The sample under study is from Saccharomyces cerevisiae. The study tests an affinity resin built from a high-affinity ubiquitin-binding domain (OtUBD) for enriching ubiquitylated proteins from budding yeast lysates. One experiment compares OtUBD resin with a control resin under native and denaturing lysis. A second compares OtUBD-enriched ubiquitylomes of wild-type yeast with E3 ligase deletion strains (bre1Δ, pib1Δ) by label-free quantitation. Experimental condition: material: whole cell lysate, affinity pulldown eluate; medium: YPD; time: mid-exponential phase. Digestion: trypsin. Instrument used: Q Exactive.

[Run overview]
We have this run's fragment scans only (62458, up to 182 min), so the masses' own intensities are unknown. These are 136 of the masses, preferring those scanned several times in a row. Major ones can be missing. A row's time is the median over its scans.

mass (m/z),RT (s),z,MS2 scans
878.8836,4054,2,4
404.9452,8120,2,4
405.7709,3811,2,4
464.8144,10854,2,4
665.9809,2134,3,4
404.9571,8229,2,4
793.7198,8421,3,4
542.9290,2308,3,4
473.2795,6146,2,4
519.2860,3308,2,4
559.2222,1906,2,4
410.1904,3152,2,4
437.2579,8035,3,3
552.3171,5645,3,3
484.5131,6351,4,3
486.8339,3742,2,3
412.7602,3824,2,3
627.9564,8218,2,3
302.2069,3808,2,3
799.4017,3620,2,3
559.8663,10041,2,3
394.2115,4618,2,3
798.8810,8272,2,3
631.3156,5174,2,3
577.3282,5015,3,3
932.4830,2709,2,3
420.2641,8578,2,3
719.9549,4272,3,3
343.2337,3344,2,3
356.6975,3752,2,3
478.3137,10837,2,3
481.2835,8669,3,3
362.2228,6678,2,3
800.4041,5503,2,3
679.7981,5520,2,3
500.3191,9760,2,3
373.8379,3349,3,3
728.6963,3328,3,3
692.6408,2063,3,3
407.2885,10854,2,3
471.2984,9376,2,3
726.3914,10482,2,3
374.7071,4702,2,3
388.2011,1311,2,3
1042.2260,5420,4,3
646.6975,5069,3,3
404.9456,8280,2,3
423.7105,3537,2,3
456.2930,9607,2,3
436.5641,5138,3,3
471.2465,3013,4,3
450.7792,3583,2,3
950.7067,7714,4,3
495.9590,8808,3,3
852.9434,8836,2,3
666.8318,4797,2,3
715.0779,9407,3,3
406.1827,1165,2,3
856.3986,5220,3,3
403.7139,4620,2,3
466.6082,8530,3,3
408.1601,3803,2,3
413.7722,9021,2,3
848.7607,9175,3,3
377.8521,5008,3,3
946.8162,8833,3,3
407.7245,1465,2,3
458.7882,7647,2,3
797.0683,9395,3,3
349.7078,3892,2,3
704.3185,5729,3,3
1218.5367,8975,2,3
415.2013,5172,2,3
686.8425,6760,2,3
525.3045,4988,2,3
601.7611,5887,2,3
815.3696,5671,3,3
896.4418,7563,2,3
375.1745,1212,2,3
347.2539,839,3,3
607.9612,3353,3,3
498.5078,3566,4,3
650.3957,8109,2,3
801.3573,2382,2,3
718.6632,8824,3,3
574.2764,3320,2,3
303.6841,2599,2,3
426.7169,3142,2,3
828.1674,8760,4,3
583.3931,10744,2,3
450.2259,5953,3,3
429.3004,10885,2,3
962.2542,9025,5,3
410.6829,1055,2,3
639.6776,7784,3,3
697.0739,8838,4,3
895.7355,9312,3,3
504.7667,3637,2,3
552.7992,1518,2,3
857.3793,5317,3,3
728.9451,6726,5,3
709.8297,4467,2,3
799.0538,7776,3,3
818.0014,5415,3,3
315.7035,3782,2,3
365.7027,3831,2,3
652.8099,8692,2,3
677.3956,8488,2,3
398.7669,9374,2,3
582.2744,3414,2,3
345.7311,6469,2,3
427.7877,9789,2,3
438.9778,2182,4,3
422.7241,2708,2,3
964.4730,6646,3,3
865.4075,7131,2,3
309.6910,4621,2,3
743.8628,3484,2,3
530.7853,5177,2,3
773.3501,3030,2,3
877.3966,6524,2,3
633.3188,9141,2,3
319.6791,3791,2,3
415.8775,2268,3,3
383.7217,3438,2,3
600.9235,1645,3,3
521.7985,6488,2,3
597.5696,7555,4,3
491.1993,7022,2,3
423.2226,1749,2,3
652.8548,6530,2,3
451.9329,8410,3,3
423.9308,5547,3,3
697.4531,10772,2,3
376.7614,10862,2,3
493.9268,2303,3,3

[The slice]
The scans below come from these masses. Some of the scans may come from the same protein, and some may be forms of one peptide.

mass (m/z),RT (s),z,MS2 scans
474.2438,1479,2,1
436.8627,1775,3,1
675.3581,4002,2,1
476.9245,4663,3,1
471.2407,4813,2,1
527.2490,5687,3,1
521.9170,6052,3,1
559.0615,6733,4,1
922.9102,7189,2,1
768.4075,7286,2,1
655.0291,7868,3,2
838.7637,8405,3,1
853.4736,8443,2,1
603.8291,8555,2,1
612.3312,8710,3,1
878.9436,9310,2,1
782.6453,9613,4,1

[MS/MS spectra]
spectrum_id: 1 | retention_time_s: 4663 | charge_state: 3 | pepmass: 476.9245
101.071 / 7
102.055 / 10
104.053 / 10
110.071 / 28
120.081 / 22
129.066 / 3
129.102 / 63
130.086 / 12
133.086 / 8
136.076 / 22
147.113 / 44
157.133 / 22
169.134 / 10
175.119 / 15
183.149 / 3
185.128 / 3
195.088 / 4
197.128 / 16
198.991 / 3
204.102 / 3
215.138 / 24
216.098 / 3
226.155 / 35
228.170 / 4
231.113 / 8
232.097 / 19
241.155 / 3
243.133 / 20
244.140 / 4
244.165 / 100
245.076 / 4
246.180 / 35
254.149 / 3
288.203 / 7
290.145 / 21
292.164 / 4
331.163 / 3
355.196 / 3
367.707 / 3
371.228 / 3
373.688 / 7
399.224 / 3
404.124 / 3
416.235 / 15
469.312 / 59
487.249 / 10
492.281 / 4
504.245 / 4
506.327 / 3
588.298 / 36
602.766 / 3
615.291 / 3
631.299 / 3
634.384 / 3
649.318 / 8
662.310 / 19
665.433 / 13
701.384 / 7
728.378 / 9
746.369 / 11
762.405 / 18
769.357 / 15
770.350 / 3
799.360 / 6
Match: LKELDELTNEPK
Confidence in the match: almost certain, 98%
Interpreted peaks: 102.055: immonium E, 129.102: y1-H2O+, 130.086: y1-NH3+, 147.113: y1+, 226.155: y2-H2O+, 244.165: y2+, 355.196: y3-H2O+, 371.228: b3+, 487.249: y4+, 588.298: y5+, 701.384: y6+, 728.378: b6+

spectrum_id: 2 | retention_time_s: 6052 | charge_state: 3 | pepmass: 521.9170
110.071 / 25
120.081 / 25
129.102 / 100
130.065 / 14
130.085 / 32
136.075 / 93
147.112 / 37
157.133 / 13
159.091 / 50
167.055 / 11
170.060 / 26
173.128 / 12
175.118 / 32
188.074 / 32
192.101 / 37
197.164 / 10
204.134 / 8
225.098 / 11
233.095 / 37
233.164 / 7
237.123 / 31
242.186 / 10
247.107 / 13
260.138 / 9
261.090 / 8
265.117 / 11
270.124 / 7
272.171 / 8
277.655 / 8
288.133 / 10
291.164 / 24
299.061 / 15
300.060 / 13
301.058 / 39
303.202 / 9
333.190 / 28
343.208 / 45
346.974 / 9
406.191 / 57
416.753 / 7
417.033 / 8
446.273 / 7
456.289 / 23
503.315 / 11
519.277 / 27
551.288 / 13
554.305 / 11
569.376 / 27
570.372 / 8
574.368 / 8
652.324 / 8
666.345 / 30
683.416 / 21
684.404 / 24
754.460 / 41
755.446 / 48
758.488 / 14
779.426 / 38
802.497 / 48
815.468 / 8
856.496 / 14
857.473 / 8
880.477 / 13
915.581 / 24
Match: MEDGDEEALKIWK
Confidence in the match: almost certain, 99%
Interpreted peaks: 129.102: y1-H2O+, 130.085: y1-NH3+, 147.112: y1+, 159.091: immonium W, 233.095: a2+, 261.090: b2+, 333.190: y2+, 446.273: y3+, 574.368: y4+, 652.324: y11++, 758.488: y6+

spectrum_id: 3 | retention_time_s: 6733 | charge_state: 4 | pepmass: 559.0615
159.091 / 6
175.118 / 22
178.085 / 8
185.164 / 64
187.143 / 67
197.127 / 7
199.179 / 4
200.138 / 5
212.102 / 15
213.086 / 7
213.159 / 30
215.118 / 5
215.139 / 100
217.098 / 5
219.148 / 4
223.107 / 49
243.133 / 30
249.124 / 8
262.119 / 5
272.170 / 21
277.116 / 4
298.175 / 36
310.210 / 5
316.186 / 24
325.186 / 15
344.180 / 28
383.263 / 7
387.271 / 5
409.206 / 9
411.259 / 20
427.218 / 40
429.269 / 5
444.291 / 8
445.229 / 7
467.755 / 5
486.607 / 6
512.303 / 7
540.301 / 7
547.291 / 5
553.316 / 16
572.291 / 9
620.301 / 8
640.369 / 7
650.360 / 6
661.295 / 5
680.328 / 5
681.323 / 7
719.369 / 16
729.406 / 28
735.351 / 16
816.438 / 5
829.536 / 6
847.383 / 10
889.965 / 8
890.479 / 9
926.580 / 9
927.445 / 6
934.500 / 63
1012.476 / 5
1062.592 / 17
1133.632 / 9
Match: VIIEFSSPNIAKPFHAGHLR
Confidence in the match: highly likely, 90%
Interpreted peaks: 175.118: y1+, 185.164: a2+, 213.159: b2+, 325.186: int PNI, 467.755: y8++, 486.607: y13+++, 553.316: y5+, 650.360: b12++, 729.406: y13++, 816.438: y15++, 889.965: y16++, 934.500: y8+, 1062.592: y9+, 1133.632: y10+

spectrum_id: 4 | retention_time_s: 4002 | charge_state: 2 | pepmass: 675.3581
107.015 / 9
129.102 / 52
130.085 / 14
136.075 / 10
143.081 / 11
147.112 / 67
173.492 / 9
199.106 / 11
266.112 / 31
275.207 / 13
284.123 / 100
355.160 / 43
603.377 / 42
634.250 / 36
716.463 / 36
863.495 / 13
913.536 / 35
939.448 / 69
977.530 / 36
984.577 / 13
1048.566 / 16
Match: (+42.01)-ASTANM(+15.99)ISQLKK
Confidence in the match: almost certain, 99%
Interpreted peaks: 129.102: y1-H2O+, 130.085: y1-NH3+, 147.112: y1+, 275.207: y2+, 284.123: b3-H2O+, 355.160: b4-H2O+, 603.377: y5+, 634.250: b6+, 716.463: y6+, 863.495: y7+, 913.536: y8-CH4SO+, 977.530: y8+, 984.577: y9-CH4SO+, 1048.566: y9+

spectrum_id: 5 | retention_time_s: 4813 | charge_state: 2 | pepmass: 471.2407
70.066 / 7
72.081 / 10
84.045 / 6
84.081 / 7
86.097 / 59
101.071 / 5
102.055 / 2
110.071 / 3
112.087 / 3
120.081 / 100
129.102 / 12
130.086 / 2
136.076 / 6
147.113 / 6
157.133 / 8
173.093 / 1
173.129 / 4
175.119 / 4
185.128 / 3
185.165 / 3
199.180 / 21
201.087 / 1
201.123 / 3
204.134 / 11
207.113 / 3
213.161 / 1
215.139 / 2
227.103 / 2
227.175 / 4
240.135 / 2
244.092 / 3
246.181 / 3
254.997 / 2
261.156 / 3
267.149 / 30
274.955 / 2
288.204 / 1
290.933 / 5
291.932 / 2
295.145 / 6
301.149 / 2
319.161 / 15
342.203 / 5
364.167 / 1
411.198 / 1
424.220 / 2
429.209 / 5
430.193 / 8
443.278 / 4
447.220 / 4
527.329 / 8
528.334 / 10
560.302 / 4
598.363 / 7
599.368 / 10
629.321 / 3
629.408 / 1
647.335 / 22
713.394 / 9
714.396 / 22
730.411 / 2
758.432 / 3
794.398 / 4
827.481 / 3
Match: unknown

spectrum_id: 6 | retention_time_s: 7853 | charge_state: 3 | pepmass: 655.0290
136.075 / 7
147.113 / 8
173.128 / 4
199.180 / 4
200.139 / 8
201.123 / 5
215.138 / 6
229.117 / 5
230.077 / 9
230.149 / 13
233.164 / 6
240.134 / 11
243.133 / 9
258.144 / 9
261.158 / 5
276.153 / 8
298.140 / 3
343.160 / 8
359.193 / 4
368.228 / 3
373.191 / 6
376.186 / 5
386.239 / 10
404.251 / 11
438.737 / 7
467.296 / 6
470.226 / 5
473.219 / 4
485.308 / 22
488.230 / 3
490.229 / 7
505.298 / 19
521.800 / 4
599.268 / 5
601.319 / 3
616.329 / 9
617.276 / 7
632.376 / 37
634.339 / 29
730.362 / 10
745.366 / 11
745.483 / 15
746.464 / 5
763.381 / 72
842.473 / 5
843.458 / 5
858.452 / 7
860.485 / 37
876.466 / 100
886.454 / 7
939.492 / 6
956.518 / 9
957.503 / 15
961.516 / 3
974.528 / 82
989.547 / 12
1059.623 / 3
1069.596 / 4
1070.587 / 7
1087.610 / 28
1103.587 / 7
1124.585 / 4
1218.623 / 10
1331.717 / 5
Match: KGTVVFLDNILEETKEK
Confidence in the match: almost certain, 99%
Interpreted peaks: 147.113: y1+, 173.128: int TV-CO, 201.123: int TV, 215.138: int LE-CO, 229.117: int LD, 230.077: int DN, 230.149: int TK, 233.164: int FL-CO, 243.133: int LE, 258.144: y2-H2O+, 261.158: int FL, 276.153: y2+, 343.160: int LDN, 359.193: int ETK, 368.228: b4-H2O+, 373.191: y6-H2O++, 376.186: int FLD, 386.239: b4+, 404.251: y3+, 438.737: y7++, 467.296: b5-H2O+, 473.219: int LEET, 485.308: b5+, 490.229: int FLDN, 505.298: y4+, 616.329: y5-H2O+, 632.376: b6+, 634.339: y5+, 745.366: y6-H2O+, 763.381: y6+, 842.473: b8-H2O+, 843.458: b8-NH3+, 858.452: y7-H2O+, 860.485: b8+, 876.466: y7+, 956.518: b9-H2O+, 957.503: b9-NH3+, 974.528: b9+, 989.547: y8+, 1059.623: a10+, 1069.596: b10-H2O+, 1070.587: b10-NH3+, 1087.610: b10+, 1103.587: y9+, 1218.623: y10+, 1331.717: y11+

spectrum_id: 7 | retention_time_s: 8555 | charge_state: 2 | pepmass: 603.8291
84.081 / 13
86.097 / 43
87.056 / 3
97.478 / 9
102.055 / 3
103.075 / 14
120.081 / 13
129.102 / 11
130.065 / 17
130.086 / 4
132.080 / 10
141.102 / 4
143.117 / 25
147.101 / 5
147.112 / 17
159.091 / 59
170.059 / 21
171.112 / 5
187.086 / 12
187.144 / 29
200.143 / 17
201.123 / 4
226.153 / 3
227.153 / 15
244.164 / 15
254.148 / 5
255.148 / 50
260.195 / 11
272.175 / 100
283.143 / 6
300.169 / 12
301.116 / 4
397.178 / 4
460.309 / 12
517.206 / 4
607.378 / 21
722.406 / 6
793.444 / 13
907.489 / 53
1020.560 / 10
Match: WINADFSLLK
Confidence in the match: almost certain, 99%
Interpreted peaks: 84.081: immonium K-NH3, 86.097: immonium L/I, 87.056: immonium N, 120.081: immonium F, 129.102: y1-H2O+, 130.086: y1-NH3+, 147.112: y1+, 159.091: immonium W, 201.123: int SL, 260.195: y2+, 272.175: a2+, 300.169: b2+, 460.309: y4+, 607.378: y5+, 722.406: y6+, 793.444: y7+, 907.489: y8+, 1020.560: y9+

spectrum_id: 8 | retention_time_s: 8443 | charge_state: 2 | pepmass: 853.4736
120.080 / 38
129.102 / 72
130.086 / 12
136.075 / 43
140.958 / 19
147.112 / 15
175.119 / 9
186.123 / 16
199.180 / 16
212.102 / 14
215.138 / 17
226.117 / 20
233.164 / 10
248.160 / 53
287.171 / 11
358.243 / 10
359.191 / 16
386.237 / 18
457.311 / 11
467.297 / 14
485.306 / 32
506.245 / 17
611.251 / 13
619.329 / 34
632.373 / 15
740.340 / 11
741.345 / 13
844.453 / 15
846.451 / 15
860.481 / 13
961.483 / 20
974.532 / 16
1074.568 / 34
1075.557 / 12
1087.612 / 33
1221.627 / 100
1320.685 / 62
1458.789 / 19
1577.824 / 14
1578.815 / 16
Relative to scan 6, this peptide measures about 257.13 Da lighter. Shared peaks include scan 6's b4+, b5+, b6+, b8+, b9+, b10+ and y1+. Moved by the same mass: scan 6's y4+ to 248.160 (y2+ here), y6+ to 506.245 (y4+ here), y7+ to 619.329 (y5+ here), y9+ to 846.451 (y7+ here), y10+ to 961.483 (y8+ here).
Match: KGTVVFLDNILEETK
Confidence in the match: almost certain, 99%
Interpreted peaks: 120.080: immonium F, 129.102: y1-H2O+, 130.086: y1-NH3+, 147.112: y1+, 186.123: b2+, 248.160: y2+, 287.171: b3+, 358.243: a4+, 359.191: y3-H2O+, 386.237: b4+, 457.311: a5+, 467.297: b5-H2O+, 485.306: b5+, 506.245: y4+, 619.329: y5+, 632.373: b6+, 844.453: precursor-H2O++, 846.451: y7+, 860.481: b8+, 961.483: y8+, 974.532: b9+, 1074.568: y9+, 1087.612: b10+, 1221.627: y10+, 1320.685: y11+, 1458.789: b13+, 1577.824: y14+, 1578.815: y14+ iso1

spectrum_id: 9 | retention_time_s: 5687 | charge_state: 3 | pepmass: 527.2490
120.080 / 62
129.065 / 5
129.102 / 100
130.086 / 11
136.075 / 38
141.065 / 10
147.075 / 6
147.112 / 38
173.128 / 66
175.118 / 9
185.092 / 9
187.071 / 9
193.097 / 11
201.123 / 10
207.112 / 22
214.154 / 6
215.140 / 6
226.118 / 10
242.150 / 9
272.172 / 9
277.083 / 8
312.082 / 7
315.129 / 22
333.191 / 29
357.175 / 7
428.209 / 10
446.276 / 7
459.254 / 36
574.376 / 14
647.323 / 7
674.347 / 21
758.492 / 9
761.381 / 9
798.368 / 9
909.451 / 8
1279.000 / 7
Relative to scan 2, the neutral mass is about 16.00 Da heavier. Recurring here: that scan's y1+, y2+, y3+, y4+ and y6+. Moved by the same mass: scan 2's b2+ to 277.083.
Match: M(+15.99)EDGDEEALKIWK
Confidence in the match: almost certain, 99%
Interpreted peaks: 129.102: y1-H2O+, 130.086: y1-NH3+, 147.112: y1+, 277.083: b2+, 333.191: y2+, 446.276: y3+, 574.376: y4+, 758.492: y6+

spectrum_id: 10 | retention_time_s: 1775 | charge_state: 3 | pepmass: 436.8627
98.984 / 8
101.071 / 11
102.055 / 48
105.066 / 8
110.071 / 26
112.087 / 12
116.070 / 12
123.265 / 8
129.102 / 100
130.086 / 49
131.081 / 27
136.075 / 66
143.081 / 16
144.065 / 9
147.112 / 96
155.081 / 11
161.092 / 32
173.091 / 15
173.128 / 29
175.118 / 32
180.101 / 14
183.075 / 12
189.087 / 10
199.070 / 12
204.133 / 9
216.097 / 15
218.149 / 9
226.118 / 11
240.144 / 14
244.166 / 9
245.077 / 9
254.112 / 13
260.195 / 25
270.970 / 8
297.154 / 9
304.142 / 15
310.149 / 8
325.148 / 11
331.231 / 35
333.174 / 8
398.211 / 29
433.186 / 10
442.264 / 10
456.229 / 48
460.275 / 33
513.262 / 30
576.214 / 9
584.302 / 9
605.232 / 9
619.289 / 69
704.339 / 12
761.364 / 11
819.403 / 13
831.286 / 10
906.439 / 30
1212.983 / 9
Match: RM(+15.99)EDGDEEALK
Confidence in the match: almost certain, 99%
Interpreted peaks: 102.055: immonium E, 112.087: immonium R-NH3, 129.102: y1-H2O+, 130.086: y1-NH3+, 147.112: y1+, 240.144: b2-CH4SO+, 260.195: y2+, 304.142: b2+, 331.231: y3+, 433.186: b3+, 442.264: y4-H2O+, 460.275: y4+, 605.232: b5+, 704.339: y6+, 761.364: y7+, 831.286: b7-H2O+

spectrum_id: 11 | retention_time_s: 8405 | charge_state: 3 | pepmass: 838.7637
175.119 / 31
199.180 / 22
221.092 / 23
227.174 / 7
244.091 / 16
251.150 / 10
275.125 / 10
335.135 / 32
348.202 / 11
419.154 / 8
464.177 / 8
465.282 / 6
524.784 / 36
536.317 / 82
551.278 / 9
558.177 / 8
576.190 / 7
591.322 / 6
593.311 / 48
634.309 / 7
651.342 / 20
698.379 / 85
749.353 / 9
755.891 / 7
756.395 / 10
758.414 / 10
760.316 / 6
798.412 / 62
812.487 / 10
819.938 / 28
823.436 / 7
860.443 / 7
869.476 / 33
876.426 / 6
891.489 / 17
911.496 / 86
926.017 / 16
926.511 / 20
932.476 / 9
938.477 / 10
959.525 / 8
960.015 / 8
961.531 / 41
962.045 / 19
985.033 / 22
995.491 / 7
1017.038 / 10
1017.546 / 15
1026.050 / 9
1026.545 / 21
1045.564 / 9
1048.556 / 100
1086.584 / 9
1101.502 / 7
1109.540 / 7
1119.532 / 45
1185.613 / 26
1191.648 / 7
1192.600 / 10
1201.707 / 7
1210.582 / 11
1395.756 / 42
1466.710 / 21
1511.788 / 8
Match: YGNEEALVKDPIHHLFDVYVR
Confidence in the match: almost certain, 99%
Interpreted peaks: 175.119: y1+, 221.092: b2+, 244.091: int NE, 251.150: int IH, 275.125: int HH, 335.135: b3+, 348.202: int PIH, 464.177: b4+, 524.784: y8++, 536.317: y4+, 576.190: b5-NH3+, 593.311: y9++, 651.342: y5+, 698.379: y11++, 755.891: y12++, 756.395: y12++ iso1, 760.316: b7-NH3+, 798.412: y6+, 819.938: y13++, 869.476: y14++, 911.496: y7+, 926.017: y15++, 926.511: y15++ iso1, 932.476: b16++, 961.531: y16++, 1017.038: y17-H2O++, 1017.546: y17-NH3++, 1026.050: y17++, 1026.545: y17++ iso1, 1048.556: y8+, 1119.532: b10+, 1185.613: y9+, 1395.756: y11+, 1466.710: b13+

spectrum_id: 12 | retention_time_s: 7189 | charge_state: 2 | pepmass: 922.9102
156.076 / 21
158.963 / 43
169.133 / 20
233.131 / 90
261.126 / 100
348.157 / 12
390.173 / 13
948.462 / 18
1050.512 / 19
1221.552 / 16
Match: M(+15.99)LSFEGDTGPYLQYAH
Confidence in the match: highly likely, 90%
Interpreted peaks: 156.076: y1+, 233.131: a2+, 261.126: b2+, 348.157: b3+, 390.173: y3+, 948.462: y8+, 1221.552: y11+

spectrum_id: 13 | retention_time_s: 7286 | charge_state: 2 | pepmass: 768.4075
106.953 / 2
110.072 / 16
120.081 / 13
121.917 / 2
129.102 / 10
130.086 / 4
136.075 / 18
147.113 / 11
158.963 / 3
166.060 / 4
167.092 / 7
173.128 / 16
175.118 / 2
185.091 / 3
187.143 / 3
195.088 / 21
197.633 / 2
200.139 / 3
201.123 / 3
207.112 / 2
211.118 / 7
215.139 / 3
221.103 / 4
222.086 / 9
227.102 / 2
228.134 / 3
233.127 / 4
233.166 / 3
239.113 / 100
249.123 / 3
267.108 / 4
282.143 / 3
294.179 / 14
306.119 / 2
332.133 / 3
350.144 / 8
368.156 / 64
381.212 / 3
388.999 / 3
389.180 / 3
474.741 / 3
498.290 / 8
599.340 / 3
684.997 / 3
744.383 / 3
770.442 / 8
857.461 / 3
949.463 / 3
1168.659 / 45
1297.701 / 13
Match: THEPTTVVTYLFK
Confidence in the match: highly likely, 90%
Interpreted peaks: 110.072: immonium H, 120.081: immonium F, 129.102: y1-H2O+, 130.086: y1-NH3+, 136.075: immonium Y, 147.113: y1+, 173.128: int TV-CO, 201.123: int TV, 211.118: a2+, 221.103: b2-H2O+, 227.102: int EP, 239.113: b2+, 267.108: int HE, 294.179: y2+, 350.144: b3-H2O+, 368.156: b3+, 474.741: b9-H2O++, 498.290: int PTTVV, 599.340: int PTTVVT, 770.442: y6+, 1168.659: y10+, 1297.701: y11+

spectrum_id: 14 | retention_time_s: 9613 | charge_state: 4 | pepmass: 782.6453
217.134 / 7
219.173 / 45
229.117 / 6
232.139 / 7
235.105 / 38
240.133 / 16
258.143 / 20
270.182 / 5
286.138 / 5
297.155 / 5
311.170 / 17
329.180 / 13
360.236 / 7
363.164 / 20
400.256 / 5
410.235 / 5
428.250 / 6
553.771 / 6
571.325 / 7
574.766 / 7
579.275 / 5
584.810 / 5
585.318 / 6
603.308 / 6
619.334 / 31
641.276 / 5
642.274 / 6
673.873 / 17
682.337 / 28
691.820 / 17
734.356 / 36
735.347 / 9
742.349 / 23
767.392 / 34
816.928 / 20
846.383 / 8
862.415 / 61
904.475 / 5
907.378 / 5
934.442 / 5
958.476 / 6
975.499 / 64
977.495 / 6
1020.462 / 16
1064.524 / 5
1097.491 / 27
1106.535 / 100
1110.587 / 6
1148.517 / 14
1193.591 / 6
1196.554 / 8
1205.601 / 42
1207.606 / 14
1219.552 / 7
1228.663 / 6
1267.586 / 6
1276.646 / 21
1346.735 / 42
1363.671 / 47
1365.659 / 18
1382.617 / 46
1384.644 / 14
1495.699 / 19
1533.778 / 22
Match: YAQIEHPEEVADLVGISAVMIQDMQGKR
Confidence in the match: almost certain, 99%
Interpreted peaks: 229.117: int EV, 235.105: b2+, 240.133: int GIS-H2O, 258.143: int GIS, 270.182: int LVG, 286.138: int VAD, 329.180: int GISA, 360.236: y3+, 363.164: b3+, 553.771: y9++, 603.308: y10++, 619.334: y5+, 641.276: int PEEVAD, 682.337: y12++, 691.820: b12++, 734.356: y6+, 742.349: b6+, 767.392: y14++, 816.928: y15++, 862.415: y7+, 958.476: y8-NH3+, 975.499: y8+, 1097.491: b9+, 1106.535: y9+, 1193.591: y22++, 1196.554: b10+, 1205.601: y10+, 1267.586: b11+, 1276.646: y11+, 1363.671: y12+, 1382.617: b12+, 1384.644: b25++, 1495.699: b13+, 1533.778: y14+

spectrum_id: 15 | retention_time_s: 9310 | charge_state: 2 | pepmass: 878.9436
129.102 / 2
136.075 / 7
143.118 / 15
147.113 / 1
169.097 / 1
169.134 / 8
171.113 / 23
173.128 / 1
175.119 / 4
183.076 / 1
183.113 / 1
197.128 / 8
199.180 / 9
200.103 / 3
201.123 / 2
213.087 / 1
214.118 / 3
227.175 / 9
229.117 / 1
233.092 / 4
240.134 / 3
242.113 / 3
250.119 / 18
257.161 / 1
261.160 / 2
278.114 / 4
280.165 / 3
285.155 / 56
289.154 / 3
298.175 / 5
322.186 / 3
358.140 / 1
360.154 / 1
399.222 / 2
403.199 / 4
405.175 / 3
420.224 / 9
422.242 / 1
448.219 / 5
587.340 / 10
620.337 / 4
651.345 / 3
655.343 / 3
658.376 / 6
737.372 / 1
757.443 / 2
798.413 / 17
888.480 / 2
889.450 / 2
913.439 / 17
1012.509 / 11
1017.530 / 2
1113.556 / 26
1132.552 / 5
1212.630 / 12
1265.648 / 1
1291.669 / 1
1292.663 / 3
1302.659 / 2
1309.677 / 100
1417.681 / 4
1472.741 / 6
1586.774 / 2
Match: AVNYPVTVDFTEVFR
Confidence in the match: highly likely, 90%
Interpreted peaks: 136.075: immonium Y, 143.118: a2+, 169.134: int PV-CO, 171.113: b2+, 173.128: int VT-CO, 175.119: y1+, 183.113: int VT-H2O, 197.128: int PV, 201.123: int VT, 214.118: int VN, 229.117: int EV, 250.119: int NY-CO, 257.161: a3+, 278.114: int NY, 280.165: int PVT-H2O, 285.155: b3+, 298.175: int PVT, 322.186: y2+, 420.224: a4+, 448.219: b4+, 651.345: y5+, 655.343: y11++, 798.413: y6+, 913.439: y7+, 1012.509: y8+, 1113.556: y9+, 1212.630: y10+, 1291.669: y11-H2O+, 1309.677: y11+, 1472.741: y12+, 1586.774: y13+

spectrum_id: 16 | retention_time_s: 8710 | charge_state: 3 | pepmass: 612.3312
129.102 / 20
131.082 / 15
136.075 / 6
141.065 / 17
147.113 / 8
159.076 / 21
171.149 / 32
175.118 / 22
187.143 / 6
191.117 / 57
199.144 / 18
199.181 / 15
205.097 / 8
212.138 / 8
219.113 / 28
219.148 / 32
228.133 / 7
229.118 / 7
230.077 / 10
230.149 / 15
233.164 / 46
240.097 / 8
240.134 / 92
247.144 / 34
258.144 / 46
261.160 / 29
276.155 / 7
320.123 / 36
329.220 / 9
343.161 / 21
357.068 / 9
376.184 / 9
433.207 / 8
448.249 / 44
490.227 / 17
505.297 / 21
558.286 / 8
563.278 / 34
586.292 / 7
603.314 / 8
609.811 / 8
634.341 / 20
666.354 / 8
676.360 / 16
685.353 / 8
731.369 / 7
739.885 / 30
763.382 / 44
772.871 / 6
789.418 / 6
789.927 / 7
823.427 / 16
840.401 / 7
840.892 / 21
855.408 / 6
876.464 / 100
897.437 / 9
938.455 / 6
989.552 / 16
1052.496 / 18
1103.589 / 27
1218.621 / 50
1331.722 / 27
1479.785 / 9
Compared with scan 6, this peptide measures about 128.09 Da lighter. Shared peaks include scan 6's y2+, y4+, y5+, y6+, y7+, y8+, y9+ and y10+. Moved by the same mass: scan 6's b4+ to 258.144 (b3+ here).
Match: GTVVFLDNILEETKEK
Confidence in the match: almost certain, 99%
Interpreted peaks: 129.102: y1-H2O+, 131.082: a2+, 141.065: b2-H2O+, 147.113: y1+, 159.076: b2+, 171.149: int VV-CO, 199.144: int VV, 219.148: int VF-CO, 228.133: int NI, 229.118: int LD, 230.077: int DN, 230.149: a3+, 233.164: int FL-CO, 240.134: b3-H2O+, 247.144: int VF, 258.144: b3+, 261.160: int FL, 276.155: y2+, 343.161: int LDN, 376.184: int FLD, 490.227: int FLDN, 505.297: y4+, 609.811: y10++, 634.341: y5+, 666.354: y11++, 731.369: y12-NH3++, 739.885: y12++, 763.382: y6+, 789.418: y13++, 789.927: y13++ iso1, 876.464: y7+, 989.552: y8+, 1103.589: y9+, 1218.621: y10+

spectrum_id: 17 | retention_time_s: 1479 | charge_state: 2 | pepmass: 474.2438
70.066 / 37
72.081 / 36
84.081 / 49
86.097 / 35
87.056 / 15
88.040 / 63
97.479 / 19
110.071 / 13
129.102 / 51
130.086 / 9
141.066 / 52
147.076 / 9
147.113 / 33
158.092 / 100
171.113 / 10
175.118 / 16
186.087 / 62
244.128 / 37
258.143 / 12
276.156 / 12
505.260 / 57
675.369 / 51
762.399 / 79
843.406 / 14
Match: NASGITQEK
Confidence in the match: almost certain, 99%
Interpreted peaks: 84.081: immonium K-NH3, 86.097: immonium L/I, 87.056: a1+, 129.102: y1-H2O+, 130.086: y1-NH3+, 147.113: y1+, 158.092: a2+, 171.113: int GI, 186.087: b2+, 244.128: y4-H2O++, 258.143: y2-H2O+, 276.156: y2+, 505.260: y4+, 675.369: y6+, 762.399: y7+

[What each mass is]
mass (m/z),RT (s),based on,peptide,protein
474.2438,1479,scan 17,NASGITQEK,YDR341C
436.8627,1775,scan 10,RM(+15.99)EDGDEEALK,YDR341C
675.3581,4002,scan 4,(+42.01)-ASTANM(+15.99)ISQLKK,YDR341C
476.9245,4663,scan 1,LKELDELTNEPK,TYW1
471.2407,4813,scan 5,unknown,-
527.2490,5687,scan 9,M(+15.99)EDGDEEALKIWK,YDR341C
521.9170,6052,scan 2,MEDGDEEALKIWK,YDR341C
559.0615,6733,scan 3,VIIEFSSPNIAKPFHAGHLR,YDR341C
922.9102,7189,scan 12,M(+15.99)LSFEGDTGPYLQYAH,YDR341C
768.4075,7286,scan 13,THEPTTVVTYLFK,YDR341C
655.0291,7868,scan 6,KGTVVFLDNILEETKEK,YDR341C
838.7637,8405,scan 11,YGNEEALVKDPIHHLFDVYVR,YDR341C
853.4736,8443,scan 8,KGTVVFLDNILEETK,YDR341C
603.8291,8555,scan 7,WINADFSLLK,YDR341C
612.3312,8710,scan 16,GTVVFLDNILEETKEK,YDR341C
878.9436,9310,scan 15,AVNYPVTVDFTEVFR,TYW1
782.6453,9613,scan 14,YAQIEHPEEVADLVGISAVMIQDMQGKR,YDR341C

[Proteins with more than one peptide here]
- Scans 1 and 15: 2 peptides of S-adenosyl-L-methionine-dependent tRNA 4-demethylwyosine synthase (TYW1, Q08960). These scans cover residues 136-150 and 227-238 of its 810 residues.
- Scans 2, 3, 4, 6, 7, 8, 9, 10, 11, 12, 13, 14, 16 and 17: 13 peptides of Arginine--tRNA ligase, cytoplasmic (YDR341C, Q05506). These scans cover residues 2-13, 145-164, 206-226, 254-267, 412-428, 440-467, 478-493, 502-520 and 544-556 of its 607 residues.